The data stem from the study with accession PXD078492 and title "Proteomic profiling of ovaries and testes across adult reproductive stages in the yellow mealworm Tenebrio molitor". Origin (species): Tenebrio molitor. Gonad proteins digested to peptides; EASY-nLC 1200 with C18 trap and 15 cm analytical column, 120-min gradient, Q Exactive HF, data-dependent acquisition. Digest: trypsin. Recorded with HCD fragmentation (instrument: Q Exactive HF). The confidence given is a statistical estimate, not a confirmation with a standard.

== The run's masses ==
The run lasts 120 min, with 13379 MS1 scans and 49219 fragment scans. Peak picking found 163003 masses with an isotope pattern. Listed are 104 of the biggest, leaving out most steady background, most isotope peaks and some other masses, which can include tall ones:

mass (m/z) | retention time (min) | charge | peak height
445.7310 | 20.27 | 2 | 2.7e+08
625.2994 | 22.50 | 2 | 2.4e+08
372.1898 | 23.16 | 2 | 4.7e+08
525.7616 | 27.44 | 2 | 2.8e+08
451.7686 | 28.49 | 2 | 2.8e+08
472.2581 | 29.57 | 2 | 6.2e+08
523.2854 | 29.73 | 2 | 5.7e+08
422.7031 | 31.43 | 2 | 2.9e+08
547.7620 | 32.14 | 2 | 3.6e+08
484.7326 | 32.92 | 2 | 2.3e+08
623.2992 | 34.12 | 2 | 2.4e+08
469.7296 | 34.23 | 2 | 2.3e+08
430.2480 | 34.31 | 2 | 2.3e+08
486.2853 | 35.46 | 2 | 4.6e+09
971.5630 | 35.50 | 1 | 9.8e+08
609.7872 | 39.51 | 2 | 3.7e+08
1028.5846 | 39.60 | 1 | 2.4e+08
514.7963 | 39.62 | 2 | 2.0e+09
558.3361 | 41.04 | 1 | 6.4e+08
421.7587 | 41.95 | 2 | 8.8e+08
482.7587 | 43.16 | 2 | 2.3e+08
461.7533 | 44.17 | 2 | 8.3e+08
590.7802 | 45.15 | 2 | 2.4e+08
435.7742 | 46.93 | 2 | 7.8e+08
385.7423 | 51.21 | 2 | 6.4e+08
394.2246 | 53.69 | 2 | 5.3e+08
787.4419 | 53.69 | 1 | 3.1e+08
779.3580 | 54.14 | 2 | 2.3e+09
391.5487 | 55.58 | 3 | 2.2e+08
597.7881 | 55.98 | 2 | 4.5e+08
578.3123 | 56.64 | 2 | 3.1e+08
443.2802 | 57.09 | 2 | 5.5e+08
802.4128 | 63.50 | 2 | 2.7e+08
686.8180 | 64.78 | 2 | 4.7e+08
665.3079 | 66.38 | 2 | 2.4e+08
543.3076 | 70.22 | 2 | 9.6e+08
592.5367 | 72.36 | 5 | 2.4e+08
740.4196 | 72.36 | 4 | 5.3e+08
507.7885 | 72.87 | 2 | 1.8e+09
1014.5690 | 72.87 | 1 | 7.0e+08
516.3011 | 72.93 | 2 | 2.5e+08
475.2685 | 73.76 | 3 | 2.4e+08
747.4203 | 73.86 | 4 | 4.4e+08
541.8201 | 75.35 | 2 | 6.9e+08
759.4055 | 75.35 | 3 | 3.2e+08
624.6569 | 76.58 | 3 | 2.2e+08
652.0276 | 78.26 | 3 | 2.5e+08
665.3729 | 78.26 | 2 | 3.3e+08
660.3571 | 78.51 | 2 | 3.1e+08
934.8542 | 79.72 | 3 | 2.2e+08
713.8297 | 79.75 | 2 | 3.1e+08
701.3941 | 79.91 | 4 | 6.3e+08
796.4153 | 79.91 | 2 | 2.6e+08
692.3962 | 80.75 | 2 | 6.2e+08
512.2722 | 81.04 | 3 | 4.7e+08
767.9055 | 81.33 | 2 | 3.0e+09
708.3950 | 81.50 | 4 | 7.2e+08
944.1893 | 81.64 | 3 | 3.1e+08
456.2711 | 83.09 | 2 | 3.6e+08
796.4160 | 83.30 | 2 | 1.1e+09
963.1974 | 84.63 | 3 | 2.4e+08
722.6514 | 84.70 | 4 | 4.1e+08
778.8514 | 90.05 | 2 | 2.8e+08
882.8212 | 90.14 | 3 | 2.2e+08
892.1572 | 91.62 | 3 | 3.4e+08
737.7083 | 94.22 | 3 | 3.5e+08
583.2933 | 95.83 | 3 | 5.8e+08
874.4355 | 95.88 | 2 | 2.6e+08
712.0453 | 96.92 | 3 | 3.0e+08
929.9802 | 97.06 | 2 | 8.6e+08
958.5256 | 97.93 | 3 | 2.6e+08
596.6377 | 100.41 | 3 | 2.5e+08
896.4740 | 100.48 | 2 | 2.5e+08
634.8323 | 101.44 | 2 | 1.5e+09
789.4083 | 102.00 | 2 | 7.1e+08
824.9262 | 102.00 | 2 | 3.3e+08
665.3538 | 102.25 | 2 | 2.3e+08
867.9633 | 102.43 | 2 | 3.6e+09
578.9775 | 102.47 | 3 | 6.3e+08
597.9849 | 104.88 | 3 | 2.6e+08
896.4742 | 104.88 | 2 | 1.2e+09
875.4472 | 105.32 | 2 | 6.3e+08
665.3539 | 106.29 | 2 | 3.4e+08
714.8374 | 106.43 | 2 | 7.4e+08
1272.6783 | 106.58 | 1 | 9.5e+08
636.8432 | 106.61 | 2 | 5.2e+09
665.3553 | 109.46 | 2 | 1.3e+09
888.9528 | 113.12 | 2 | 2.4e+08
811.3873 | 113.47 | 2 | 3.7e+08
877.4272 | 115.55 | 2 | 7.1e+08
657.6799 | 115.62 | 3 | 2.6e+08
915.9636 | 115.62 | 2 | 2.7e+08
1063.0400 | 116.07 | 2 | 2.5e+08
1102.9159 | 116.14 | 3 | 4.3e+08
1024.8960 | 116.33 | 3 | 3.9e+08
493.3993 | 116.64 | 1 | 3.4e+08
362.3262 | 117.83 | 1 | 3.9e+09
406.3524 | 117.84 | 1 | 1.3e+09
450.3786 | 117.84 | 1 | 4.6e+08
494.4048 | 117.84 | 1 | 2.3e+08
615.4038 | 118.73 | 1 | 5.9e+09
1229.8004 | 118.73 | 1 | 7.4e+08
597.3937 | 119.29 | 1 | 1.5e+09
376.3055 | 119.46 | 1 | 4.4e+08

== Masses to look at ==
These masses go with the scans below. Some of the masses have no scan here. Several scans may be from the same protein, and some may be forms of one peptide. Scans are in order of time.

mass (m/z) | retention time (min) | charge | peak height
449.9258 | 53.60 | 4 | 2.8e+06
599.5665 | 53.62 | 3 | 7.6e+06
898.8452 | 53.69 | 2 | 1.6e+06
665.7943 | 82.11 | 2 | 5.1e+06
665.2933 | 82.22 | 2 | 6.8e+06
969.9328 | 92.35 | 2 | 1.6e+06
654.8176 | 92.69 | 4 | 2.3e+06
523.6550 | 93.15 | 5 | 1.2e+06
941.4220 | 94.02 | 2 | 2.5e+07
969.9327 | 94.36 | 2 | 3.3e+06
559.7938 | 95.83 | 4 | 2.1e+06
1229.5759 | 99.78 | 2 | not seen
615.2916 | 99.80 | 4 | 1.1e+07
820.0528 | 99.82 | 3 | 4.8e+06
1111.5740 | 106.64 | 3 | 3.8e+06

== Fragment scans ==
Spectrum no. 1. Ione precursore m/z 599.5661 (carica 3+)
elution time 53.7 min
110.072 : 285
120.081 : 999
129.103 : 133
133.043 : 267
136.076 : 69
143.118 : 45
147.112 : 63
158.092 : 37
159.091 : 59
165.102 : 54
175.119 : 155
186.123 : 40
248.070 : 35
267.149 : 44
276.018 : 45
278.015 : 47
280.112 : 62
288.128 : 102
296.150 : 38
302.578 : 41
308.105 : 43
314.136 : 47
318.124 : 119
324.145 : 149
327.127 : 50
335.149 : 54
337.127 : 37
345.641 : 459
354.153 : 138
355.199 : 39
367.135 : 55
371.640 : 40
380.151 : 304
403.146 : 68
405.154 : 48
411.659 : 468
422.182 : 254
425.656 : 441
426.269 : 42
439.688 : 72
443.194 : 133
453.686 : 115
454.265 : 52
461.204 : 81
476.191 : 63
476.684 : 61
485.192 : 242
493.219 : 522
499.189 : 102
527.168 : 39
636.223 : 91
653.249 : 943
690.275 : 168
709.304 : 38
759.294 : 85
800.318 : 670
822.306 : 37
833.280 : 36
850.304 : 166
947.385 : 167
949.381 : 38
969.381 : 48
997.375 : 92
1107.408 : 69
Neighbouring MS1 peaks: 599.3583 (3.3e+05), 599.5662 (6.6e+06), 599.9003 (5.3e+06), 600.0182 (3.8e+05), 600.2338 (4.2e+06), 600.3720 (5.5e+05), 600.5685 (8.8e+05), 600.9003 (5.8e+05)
Best hit: HWHNDC(cam)FFC(cam)ASC(cam)R (0.99)
Peak identities:
  175.119 y1
  335.149 y2
  422.182 y3
  493.219 y4
  653.249 y5
  327.127 y5^2
  800.318 y6
  947.385 y7
  1107.408 y8
  324.145 b2
  461.204 b3
  288.128 b4^2
  690.275 b5
  345.641 b5^2
  850.304 b6
  425.656 b6^2
  997.375 b7
  499.189 b7^2
  158.092 y1-17
  318.124 y2-17
  405.154 y3-17
  476.191 y4-17
  636.223 y5-17
  443.194 b3-18
  337.127 b5-17^2
  833.280 b6-17
  296.150 a2
  822.306 a6
  969.381 a7
  248.070 int SC(cam)
  280.112 int C(cam)F-28
  308.105 int C(cam)F
  367.135 int HND
  527.168 int HNDC(cam)
  110.072 imm H
  120.081 imm F
  133.043 imm C(cam)
  159.091 imm W

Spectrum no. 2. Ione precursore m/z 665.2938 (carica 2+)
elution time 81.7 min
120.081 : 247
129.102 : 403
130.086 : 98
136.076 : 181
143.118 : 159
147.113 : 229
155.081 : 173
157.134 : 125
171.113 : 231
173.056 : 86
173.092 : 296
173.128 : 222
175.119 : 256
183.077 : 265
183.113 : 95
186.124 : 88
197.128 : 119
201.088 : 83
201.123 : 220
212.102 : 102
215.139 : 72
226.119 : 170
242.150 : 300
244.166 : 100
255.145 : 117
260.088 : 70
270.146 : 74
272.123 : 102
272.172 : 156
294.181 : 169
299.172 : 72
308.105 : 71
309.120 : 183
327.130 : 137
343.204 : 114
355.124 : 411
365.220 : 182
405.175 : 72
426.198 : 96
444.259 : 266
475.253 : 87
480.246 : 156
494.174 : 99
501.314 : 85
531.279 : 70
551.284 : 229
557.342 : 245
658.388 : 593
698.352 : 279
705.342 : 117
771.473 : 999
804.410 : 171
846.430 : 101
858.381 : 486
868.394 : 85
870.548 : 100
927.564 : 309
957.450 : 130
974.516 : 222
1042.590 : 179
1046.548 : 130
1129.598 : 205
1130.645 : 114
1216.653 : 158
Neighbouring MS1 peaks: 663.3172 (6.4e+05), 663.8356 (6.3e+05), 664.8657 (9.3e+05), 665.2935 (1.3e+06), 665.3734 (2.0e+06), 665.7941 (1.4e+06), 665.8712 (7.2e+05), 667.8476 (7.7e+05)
Best hit: EAGDVC(cam)FADAFK (0.99)
Peak identities:
  147.113 y1
  294.181 y2
  365.220 y3
  480.246 y4
  551.284 y5
  698.352 y6
  858.381 y7
  957.450 y8
  201.088 b2
  129.102 y1-18
  130.086 y1-17
  183.077 b2-18
  355.124 b4-18
  173.092 a2
  272.123 int GDV
  405.175 int FADA
  494.174 int C(cam)FAD
  120.081 imm F
Apparently also in the isolation window: LSSDGVLTITAPR/2 at m/z 665.37, with y1 175.119, b2 201.123, y2 272.172, y4 444.259, y5 557.342, y6 658.388, y7 771.473, y9 927.564, y10 1042.590, y12 1216.653

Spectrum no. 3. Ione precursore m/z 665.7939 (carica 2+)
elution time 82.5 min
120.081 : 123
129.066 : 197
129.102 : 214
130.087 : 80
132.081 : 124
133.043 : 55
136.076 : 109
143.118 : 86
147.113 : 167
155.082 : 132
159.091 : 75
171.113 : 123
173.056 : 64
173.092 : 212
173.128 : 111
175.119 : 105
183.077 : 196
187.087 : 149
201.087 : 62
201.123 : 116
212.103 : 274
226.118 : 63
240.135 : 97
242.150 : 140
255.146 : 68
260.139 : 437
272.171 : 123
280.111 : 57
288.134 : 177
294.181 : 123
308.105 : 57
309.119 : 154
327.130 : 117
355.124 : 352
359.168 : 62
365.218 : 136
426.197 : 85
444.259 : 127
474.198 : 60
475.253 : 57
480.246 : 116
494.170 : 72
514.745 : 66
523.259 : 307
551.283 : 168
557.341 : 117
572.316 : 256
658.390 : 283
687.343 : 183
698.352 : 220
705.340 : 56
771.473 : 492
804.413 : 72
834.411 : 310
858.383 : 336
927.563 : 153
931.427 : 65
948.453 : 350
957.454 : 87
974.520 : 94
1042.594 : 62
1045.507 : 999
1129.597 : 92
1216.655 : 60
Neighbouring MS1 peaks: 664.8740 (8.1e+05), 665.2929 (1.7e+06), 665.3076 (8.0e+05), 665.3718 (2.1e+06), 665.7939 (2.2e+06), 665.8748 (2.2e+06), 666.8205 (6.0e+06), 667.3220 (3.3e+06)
Best hit: EAGDVC(cam)FADAFK selected as M+1 (0.99)
Peak identities:
  147.113 y1
  294.181 y2
  365.218 y3
  480.246 y4
  551.283 y5
  698.352 y6
  858.383 y7
  957.454 y8
  201.087 b2
  129.102 y1-18
  130.087 y1-17
  183.077 b2-18
  355.124 b4-18
  173.092 a2
  494.170 int C(cam)FAD
  120.081 imm F
  133.043 imm C(cam)

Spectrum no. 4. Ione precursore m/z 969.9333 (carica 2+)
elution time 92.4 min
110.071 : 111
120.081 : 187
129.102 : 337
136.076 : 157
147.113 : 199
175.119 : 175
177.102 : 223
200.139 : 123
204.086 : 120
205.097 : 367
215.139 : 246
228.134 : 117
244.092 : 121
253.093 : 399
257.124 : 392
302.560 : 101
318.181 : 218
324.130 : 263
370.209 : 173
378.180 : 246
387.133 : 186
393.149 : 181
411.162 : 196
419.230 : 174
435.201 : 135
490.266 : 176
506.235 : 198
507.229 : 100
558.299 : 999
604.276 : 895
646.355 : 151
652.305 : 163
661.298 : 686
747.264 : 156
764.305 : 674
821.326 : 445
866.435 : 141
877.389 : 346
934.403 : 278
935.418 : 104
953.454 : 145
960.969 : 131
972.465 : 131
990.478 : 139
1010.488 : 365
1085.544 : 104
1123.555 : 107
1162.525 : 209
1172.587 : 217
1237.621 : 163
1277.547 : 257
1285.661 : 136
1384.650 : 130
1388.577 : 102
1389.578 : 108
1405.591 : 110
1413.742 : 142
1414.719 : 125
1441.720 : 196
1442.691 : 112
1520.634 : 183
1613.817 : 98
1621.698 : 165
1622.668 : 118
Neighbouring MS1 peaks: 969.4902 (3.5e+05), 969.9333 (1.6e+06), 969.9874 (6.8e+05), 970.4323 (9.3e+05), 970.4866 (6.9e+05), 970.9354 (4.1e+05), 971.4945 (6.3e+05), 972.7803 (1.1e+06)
Best hit: GFITDQDD(cam)IIC(cam)PEC(cam)AK (0.70); alternatively another sequence or form (0.30)
Peak identities:
  147.113 y1
  378.180 y3
  507.229 y4
  604.276 y5
  764.305 y6
  877.389 y7
  990.478 y8
  1162.525 y9
  1277.547 y10
  1520.634 y12
  1621.698 y13
  205.097 b2
  318.181 b3
  419.230 b4
  129.102 y1-18
  200.139 y2-18
  972.465 y8-18
  1388.577 y11-17
  177.102 a2
  387.133 int C(cam)PE
  120.081 imm F
  1389.578 y11-17 isotope

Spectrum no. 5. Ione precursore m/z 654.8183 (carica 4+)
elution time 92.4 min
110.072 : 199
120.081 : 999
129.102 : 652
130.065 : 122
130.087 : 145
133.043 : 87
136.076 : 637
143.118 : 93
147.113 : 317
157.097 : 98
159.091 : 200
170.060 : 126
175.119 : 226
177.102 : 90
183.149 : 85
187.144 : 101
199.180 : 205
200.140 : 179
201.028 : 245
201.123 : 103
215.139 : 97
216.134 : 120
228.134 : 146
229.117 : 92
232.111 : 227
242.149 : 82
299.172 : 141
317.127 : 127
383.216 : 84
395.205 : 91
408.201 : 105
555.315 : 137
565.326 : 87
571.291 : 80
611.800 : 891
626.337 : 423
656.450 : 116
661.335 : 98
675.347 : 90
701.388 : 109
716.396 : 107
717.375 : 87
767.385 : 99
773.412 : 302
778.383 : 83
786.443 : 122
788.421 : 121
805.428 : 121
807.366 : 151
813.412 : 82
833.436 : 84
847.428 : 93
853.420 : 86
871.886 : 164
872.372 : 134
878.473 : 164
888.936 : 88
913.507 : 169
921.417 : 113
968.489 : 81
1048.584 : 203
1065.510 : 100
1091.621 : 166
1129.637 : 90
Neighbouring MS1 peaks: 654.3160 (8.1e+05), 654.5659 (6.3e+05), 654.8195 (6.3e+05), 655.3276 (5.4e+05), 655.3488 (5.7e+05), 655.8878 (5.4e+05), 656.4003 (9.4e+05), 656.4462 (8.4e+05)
Best hit: RGPPFAFVEFEDPRDADDAVHAR selected as M+2 (0.90)
Peak identities:
  175.119 y1
  383.216 y3
  611.800 y11^2
  408.201 y11^3
  807.366 y14^2
  871.886 y15^2
  921.417 y16^2
  555.315 b5
  626.337 b6
  773.412 b7
  110.072 imm H
  120.081 imm F

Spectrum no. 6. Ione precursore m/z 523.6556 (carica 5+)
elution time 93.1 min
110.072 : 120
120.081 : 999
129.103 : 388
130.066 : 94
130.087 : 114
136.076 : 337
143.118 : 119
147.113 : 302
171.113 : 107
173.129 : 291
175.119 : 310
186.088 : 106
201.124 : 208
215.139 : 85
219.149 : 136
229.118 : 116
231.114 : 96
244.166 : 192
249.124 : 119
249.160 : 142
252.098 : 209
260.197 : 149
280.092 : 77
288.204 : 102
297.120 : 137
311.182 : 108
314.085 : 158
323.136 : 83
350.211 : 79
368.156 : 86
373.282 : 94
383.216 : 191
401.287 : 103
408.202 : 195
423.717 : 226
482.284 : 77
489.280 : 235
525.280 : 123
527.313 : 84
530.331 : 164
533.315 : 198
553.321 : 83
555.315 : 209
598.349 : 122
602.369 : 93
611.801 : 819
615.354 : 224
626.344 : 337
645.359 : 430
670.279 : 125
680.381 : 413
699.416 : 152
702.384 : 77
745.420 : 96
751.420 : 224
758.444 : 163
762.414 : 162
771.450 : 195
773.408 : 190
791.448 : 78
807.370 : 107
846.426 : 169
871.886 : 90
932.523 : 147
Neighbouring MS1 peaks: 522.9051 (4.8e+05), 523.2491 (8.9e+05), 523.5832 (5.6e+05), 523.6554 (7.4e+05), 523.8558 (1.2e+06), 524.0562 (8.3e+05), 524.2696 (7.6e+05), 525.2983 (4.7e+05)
Best hit: RGPPFAFVEFEDPRDADDAVHAR (0.99)
Peak identities:
  175.119 y1
  383.216 y3
  482.284 y4
  553.321 y5
  611.801 y11^2
  408.202 y11^3
  807.370 y14^2
  871.886 y15^2
  311.182 b3
  626.344 b6
  773.408 b7
  598.349 a6
  745.420 a7
  670.279 int PRDADD
  110.072 imm H
  120.081 imm F

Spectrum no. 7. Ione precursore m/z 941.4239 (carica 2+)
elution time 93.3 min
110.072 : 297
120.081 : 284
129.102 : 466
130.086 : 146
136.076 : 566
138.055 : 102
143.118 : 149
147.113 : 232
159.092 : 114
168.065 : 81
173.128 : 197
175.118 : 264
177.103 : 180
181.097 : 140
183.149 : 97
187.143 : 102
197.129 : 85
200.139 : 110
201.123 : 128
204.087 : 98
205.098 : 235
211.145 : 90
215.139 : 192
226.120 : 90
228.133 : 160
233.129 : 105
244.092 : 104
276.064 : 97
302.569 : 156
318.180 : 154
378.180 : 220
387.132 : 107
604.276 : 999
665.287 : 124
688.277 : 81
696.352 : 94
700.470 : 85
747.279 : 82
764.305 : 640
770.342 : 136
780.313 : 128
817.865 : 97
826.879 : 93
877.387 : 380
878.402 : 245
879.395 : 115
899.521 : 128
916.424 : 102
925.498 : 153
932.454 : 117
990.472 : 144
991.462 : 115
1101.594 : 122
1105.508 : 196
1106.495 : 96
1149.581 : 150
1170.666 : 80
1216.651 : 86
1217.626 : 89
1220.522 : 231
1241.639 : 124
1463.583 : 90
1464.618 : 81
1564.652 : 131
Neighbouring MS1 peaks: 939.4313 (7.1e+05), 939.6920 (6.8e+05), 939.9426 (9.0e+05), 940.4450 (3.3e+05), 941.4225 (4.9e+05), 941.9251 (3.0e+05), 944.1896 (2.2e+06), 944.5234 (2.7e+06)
Best hit: GFITDQDDIIC(cam)PEC(cam)AK (0.99)
Peak identities:
  147.113 y1
  378.180 y3
  604.276 y5
  764.305 y6
  877.387 y7
  990.472 y8
  1105.508 y9
  1220.522 y10
  1564.652 y13
  205.098 b2
  318.180 b3
  129.102 y1-18
  130.086 y1-17
  200.139 y2-18
  201.123 y2-17
  747.279 y6-17
  177.103 a2
  387.132 int C(cam)PE
  120.081 imm F

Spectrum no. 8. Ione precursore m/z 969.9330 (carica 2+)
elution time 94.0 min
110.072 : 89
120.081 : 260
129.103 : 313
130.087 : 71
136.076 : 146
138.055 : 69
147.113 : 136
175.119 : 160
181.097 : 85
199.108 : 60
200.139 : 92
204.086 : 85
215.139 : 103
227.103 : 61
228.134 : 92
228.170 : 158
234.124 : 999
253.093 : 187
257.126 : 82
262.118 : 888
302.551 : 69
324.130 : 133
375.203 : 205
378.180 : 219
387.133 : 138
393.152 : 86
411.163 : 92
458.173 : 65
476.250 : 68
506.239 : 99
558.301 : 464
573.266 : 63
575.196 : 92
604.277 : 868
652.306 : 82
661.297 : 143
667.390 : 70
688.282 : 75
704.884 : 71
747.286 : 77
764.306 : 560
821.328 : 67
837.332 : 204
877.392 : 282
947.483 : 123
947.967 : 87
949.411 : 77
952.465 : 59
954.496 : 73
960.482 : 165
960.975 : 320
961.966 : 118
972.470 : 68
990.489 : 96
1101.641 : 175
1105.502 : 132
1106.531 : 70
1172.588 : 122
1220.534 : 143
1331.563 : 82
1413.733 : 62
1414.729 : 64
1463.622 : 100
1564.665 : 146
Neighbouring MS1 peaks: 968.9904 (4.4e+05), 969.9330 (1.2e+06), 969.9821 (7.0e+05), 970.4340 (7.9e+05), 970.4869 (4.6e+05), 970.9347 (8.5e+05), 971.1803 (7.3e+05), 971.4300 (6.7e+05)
Compared with scan 7, this peptide measures about 57.02 Da heavier. Recurring here: that scan's y1, y3, y5, y6, y7, y9, y10 and y13. Shifted by that mass: scan 7's b2 to 262.118, b3 to 375.203.
Best hit: (cam)-GFITDQDDIIC(cam)PEC(cam)AK (0.70); alternatively another sequence or form (0.30)
Peak identities:
  147.113 y1
  378.180 y3
  604.277 y5
  764.306 y6
  877.392 y7
  1105.502 y9
  1220.534 y10
  1463.622 y12
  1564.665 y13
  262.118 b2
  375.203 b3
  476.250 b4
  129.103 y1-18
  130.087 y1-17
  200.139 y2-18
  747.286 y6-17
  972.470 y8-18
  1331.563 y11-17
  573.266 b5-18
  234.124 a2
  199.108 int PE-28
  215.139 int IT
  227.103 int PE
  387.133 int C(cam)PE
  458.173 int PEC(cam)A
  120.081 imm F

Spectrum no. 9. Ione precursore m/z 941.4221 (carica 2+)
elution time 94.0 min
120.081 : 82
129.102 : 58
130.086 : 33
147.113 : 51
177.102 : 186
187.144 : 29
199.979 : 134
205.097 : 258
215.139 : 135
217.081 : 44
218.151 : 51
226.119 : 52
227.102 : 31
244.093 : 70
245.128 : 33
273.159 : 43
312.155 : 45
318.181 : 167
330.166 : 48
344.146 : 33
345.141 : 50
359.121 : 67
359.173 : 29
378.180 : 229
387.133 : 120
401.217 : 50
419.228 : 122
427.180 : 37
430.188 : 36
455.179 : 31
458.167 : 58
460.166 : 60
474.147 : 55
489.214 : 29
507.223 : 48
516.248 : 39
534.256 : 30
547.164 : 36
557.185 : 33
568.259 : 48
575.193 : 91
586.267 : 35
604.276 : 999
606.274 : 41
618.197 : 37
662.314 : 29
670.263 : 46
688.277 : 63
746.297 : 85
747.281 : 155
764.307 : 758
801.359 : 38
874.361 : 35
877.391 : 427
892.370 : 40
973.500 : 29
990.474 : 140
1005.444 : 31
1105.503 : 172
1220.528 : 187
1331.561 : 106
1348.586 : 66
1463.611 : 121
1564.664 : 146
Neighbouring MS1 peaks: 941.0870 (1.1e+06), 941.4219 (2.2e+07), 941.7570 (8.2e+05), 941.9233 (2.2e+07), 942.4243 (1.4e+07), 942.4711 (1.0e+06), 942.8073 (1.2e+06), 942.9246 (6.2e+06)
The same precursor as scan 7. Shared peaks include that scan's y3, y5, y6, y7, y8, y9, y10 and y13.
Best hit: GFITDQDDIIC(cam)PEC(cam)AK (0.99)
Peak identities:
  147.113 y1
  218.151 y2
  378.180 y3
  507.223 y4
  604.276 y5
  764.307 y6
  877.391 y7
  990.474 y8
  1105.503 y9
  1220.528 y10
  1348.586 y11
  1463.611 y12
  1564.664 y13
  205.097 b2
  318.181 b3
  419.228 b4
  534.256 b5
  662.314 b6
  892.370 b8
  1005.444 b9
  129.102 y1-18
  130.086 y1-17
  489.214 y4-18
  586.267 y5-18
  746.297 y6-18
  747.281 y6-17
  1331.561 y11-17
  401.217 b4-18
  516.248 b5-18
  874.361 b8-18
  177.102 a2
  187.144 int IT-28
  215.139 int IT
  217.081 int TD
  227.102 int PE
  244.093 int DQ
  312.155 int ITD-18
  330.166 int ITD
  344.146 int DDI
  345.141 int TDQ
  359.121 int DQD
  387.133 int C(cam)PE
  458.167 int PEC(cam)A
  460.166 int TDQD
  474.147 int DQDD
  547.164 int C(cam)PEC(cam)
  120.081 imm F

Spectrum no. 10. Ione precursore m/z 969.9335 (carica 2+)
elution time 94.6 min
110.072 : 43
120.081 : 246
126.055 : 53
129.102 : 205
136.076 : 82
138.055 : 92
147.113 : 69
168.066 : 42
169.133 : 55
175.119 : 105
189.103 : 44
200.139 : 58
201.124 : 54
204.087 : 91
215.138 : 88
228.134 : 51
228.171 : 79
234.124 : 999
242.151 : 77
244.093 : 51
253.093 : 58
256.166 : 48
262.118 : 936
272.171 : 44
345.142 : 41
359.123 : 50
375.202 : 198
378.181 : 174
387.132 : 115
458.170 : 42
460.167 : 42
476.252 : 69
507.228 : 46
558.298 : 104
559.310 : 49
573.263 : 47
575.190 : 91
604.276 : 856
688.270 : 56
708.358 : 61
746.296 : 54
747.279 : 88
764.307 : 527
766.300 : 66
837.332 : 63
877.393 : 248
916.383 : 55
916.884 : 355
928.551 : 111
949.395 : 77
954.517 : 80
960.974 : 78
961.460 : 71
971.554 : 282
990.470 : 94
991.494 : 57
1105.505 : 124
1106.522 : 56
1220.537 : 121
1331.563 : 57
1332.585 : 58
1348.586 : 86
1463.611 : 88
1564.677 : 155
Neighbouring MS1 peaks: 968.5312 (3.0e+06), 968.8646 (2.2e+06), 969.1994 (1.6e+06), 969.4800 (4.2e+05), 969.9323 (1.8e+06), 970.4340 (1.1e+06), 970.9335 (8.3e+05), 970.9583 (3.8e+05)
Against scan 7, the neutral mass is about 57.02 Da heavier. The peaks in common include that scan's y3, y5, y6, y7, y8, y9, y10 and y13. Moved by the same mass: scan 7's b2 to 262.118, b3 to 375.202.
Best hit: (cam)-GFITDQDDIIC(cam)PEC(cam)AK (0.70); alternatively another sequence or form (0.30)
Peak identities:
  147.113 y1
  378.181 y3
  507.228 y4
  604.276 y5
  764.307 y6
  877.393 y7
  990.470 y8
  1105.505 y9
  1220.537 y10
  1348.586 y11
  1463.611 y12
  1564.677 y13
  262.118 b2
  375.202 b3
  476.252 b4
  949.395 b8
  129.102 y1-18
  200.139 y2-18
  201.124 y2-17
  746.296 y6-18
  747.279 y6-17
  1331.563 y11-17
  573.263 b5-18
  234.124 a2
  215.138 int IT
  244.093 int DQ
  345.142 int TDQ
  359.123 int DQD
  387.132 int C(cam)PE
  458.170 int PEC(cam)A
  460.167 int TDQD
  120.081 imm F

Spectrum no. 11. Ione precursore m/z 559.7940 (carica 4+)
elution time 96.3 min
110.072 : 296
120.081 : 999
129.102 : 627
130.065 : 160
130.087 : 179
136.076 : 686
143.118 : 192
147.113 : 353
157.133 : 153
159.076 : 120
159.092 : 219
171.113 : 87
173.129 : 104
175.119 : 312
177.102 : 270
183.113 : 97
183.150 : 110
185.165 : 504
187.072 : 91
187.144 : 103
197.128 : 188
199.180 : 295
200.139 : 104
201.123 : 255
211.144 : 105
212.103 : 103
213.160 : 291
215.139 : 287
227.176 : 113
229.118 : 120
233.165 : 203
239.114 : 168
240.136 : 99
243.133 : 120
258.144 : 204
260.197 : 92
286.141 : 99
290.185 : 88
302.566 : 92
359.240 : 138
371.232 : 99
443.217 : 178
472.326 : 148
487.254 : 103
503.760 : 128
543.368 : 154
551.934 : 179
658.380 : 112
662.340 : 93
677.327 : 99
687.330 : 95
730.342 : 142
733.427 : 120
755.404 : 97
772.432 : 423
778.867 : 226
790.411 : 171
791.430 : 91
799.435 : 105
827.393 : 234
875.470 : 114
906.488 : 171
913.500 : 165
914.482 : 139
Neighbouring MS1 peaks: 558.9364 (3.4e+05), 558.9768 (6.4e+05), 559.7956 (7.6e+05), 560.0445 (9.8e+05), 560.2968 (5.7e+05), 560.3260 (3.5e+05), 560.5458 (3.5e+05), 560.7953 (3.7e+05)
Best hit: VLVTGLPPSGSWQDLKDHMR (0.90)
Peak identities:
  175.119 y1
  443.217 y3
  730.342 y12^2
  778.867 y13^2
  827.393 y14^2
  551.934 y14^3
  213.160 b2
  185.165 a2
  240.136 int VTG-18
  258.144 int VTG
  371.232 int LVTG
  110.072 imm H
  159.092 imm W

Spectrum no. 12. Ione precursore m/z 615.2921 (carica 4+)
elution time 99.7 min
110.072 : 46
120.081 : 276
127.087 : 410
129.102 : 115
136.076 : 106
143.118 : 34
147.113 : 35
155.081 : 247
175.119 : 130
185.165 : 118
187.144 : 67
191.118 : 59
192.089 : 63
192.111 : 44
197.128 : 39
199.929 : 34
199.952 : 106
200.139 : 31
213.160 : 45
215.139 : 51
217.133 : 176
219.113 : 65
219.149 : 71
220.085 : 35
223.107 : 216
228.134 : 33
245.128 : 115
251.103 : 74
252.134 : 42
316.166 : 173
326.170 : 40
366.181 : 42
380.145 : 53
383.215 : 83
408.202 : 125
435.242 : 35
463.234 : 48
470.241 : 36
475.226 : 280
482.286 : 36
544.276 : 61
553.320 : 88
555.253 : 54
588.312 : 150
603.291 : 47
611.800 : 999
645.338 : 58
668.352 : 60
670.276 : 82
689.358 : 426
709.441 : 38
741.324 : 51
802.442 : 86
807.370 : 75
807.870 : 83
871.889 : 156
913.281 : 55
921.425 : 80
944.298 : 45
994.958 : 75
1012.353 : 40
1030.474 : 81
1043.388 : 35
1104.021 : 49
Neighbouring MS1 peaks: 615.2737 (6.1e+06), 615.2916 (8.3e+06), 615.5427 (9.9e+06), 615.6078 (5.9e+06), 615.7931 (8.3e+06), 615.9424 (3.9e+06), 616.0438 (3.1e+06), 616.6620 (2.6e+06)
Against scan 6, the neutral mass is about 156.10 Da lighter. Recurring here: scan 6's y1, y3, y4, y5, y11^2, y11^3, y14^2 and y15^2. Moved by the same mass: scan 6's b3 to 155.081 (b2 here), b6 to 470.241 (b5 here).
Best hit: GPPFAFVEFEDPRDADDAVHAR (0.99)
Peak identities:
  175.119 y1
  383.215 y3
  192.111 y3^2
  482.286 y4
  553.320 y5
  668.352 y6
  611.800 y11^2
  408.202 y11^3
  807.370 y14^2
  871.889 y15^2
  921.425 y16^2
  994.958 y17^2
  1030.474 y18^2
  1104.021 y19^2
  155.081 b2
  252.134 b3
  470.241 b5
  603.291 y11-17^2
  127.087 a2
  191.118 int FA-28
  217.133 int PF-28
  219.113 int FA
  245.128 int PF
  316.166 int PFA
  366.181 int FAF
  463.234 int PFAF
  555.253 int PRDAD
  670.276 int PRDADD
  110.072 imm H
  120.081 imm F
  807.870 y14^2 isotope

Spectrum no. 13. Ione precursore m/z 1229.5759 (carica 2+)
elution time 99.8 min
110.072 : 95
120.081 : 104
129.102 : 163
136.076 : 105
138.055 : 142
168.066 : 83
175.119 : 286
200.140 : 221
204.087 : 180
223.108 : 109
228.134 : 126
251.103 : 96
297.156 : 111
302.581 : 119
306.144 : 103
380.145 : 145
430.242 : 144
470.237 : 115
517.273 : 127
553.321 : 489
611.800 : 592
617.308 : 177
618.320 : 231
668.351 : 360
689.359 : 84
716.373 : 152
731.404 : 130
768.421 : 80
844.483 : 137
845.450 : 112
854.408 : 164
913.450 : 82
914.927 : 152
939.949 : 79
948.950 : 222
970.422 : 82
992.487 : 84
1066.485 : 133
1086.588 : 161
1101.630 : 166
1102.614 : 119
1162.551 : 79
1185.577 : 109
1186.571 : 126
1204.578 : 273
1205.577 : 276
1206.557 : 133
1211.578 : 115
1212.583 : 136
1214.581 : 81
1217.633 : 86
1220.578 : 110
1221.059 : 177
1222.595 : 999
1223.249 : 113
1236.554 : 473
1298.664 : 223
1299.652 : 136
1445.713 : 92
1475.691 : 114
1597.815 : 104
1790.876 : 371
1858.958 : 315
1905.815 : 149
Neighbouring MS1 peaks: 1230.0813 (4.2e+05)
Same neutral mass as scan 12, in a different charge state and at about the same time. The peaks in common include that scan's b5, y1, y5, y6 and y11^2.
Best hit: GPPFAFVEFEDPRDADDAVHAR (0.90)
Peak identities:
  175.119 y1
  553.321 y5
  668.351 y6
  854.408 y8
  1222.595 y11
  611.800 y11^2
  470.237 b5
  617.308 b6
  716.373 b7
  992.487 b9
  1236.554 b11
  1905.815 b17
  1204.578 y11-18
  1205.577 y11-17
  1220.578 parent-18^2
  1221.059 parent-17^2
  110.072 imm H
  120.081 imm F

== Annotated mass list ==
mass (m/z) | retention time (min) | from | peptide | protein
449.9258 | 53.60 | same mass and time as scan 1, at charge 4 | HWHNDC(cam)FFC(cam)ASC(cam)R | LIM zinc-binding domain-containing protein (A0A8J6LHY9)
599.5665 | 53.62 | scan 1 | HWHNDC(cam)FFC(cam)ASC(cam)R | LIM zinc-binding domain-containing protein (A0A8J6LHY9)
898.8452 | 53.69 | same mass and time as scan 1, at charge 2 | HWHNDC(cam)FFC(cam)ASC(cam)R | LIM zinc-binding domain-containing protein (A0A8J6LHY9)
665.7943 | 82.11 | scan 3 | EAGDVC(cam)FADAFK selected as M+1 | RRM domain-containing protein (A0A8J6HG12)
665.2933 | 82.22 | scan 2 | EAGDVC(cam)FADAFK | RRM domain-containing protein (A0A8J6HG12)
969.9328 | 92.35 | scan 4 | GFITDQDD(cam)IIC(cam)PEC(cam)AK (uncertain) | LIM zinc-binding domain-containing protein (A0A8J6LHY9), if the peptide is right
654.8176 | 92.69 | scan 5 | RGPPFAFVEFEDPRDADDAVHAR selected as M+2 | RRM domain-containing protein (A0A8J6HG12)
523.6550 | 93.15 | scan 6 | RGPPFAFVEFEDPRDADDAVHAR | RRM domain-containing protein (A0A8J6HG12)
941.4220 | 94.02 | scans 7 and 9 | GFITDQDDIIC(cam)PEC(cam)AK | LIM zinc-binding domain-containing protein (A0A8J6LHY9)
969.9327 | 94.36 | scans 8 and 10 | (cam)-GFITDQDDIIC(cam)PEC(cam)AK (uncertain) | LIM zinc-binding domain-containing protein (A0A8J6LHY9), if the peptide is right
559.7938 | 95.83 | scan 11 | VLVTGLPPSGSWQDLKDHMR | RRM domain-containing protein (A0A8J6HG12)
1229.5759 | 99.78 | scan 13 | GPPFAFVEFEDPRDADDAVHAR | RRM domain-containing protein (A0A8J6HG12)
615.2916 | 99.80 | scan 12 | GPPFAFVEFEDPRDADDAVHAR | RRM domain-containing protein (A0A8J6HG12)
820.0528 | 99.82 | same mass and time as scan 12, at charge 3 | GPPFAFVEFEDPRDADDAVHAR | RRM domain-containing protein (A0A8J6HG12)
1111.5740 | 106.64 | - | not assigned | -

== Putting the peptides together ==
- Scans 1, 7 and 9: 2 peptides of LIM zinc-binding domain-containing protein (GEV33_003168, A0A8J6LHY9). These scans cover residues 200-212 and 219-234 of its 238 residues. Scans 4, 8 and 10 may belong here too.
- Scans 2, 3, 5, 6, 11, 12 and 13: 4 peptides of RRM domain-containing protein (GEV33_009044, A0A8J6HG12). These scans cover residues 78-100 and 148-179 of its 261 residues.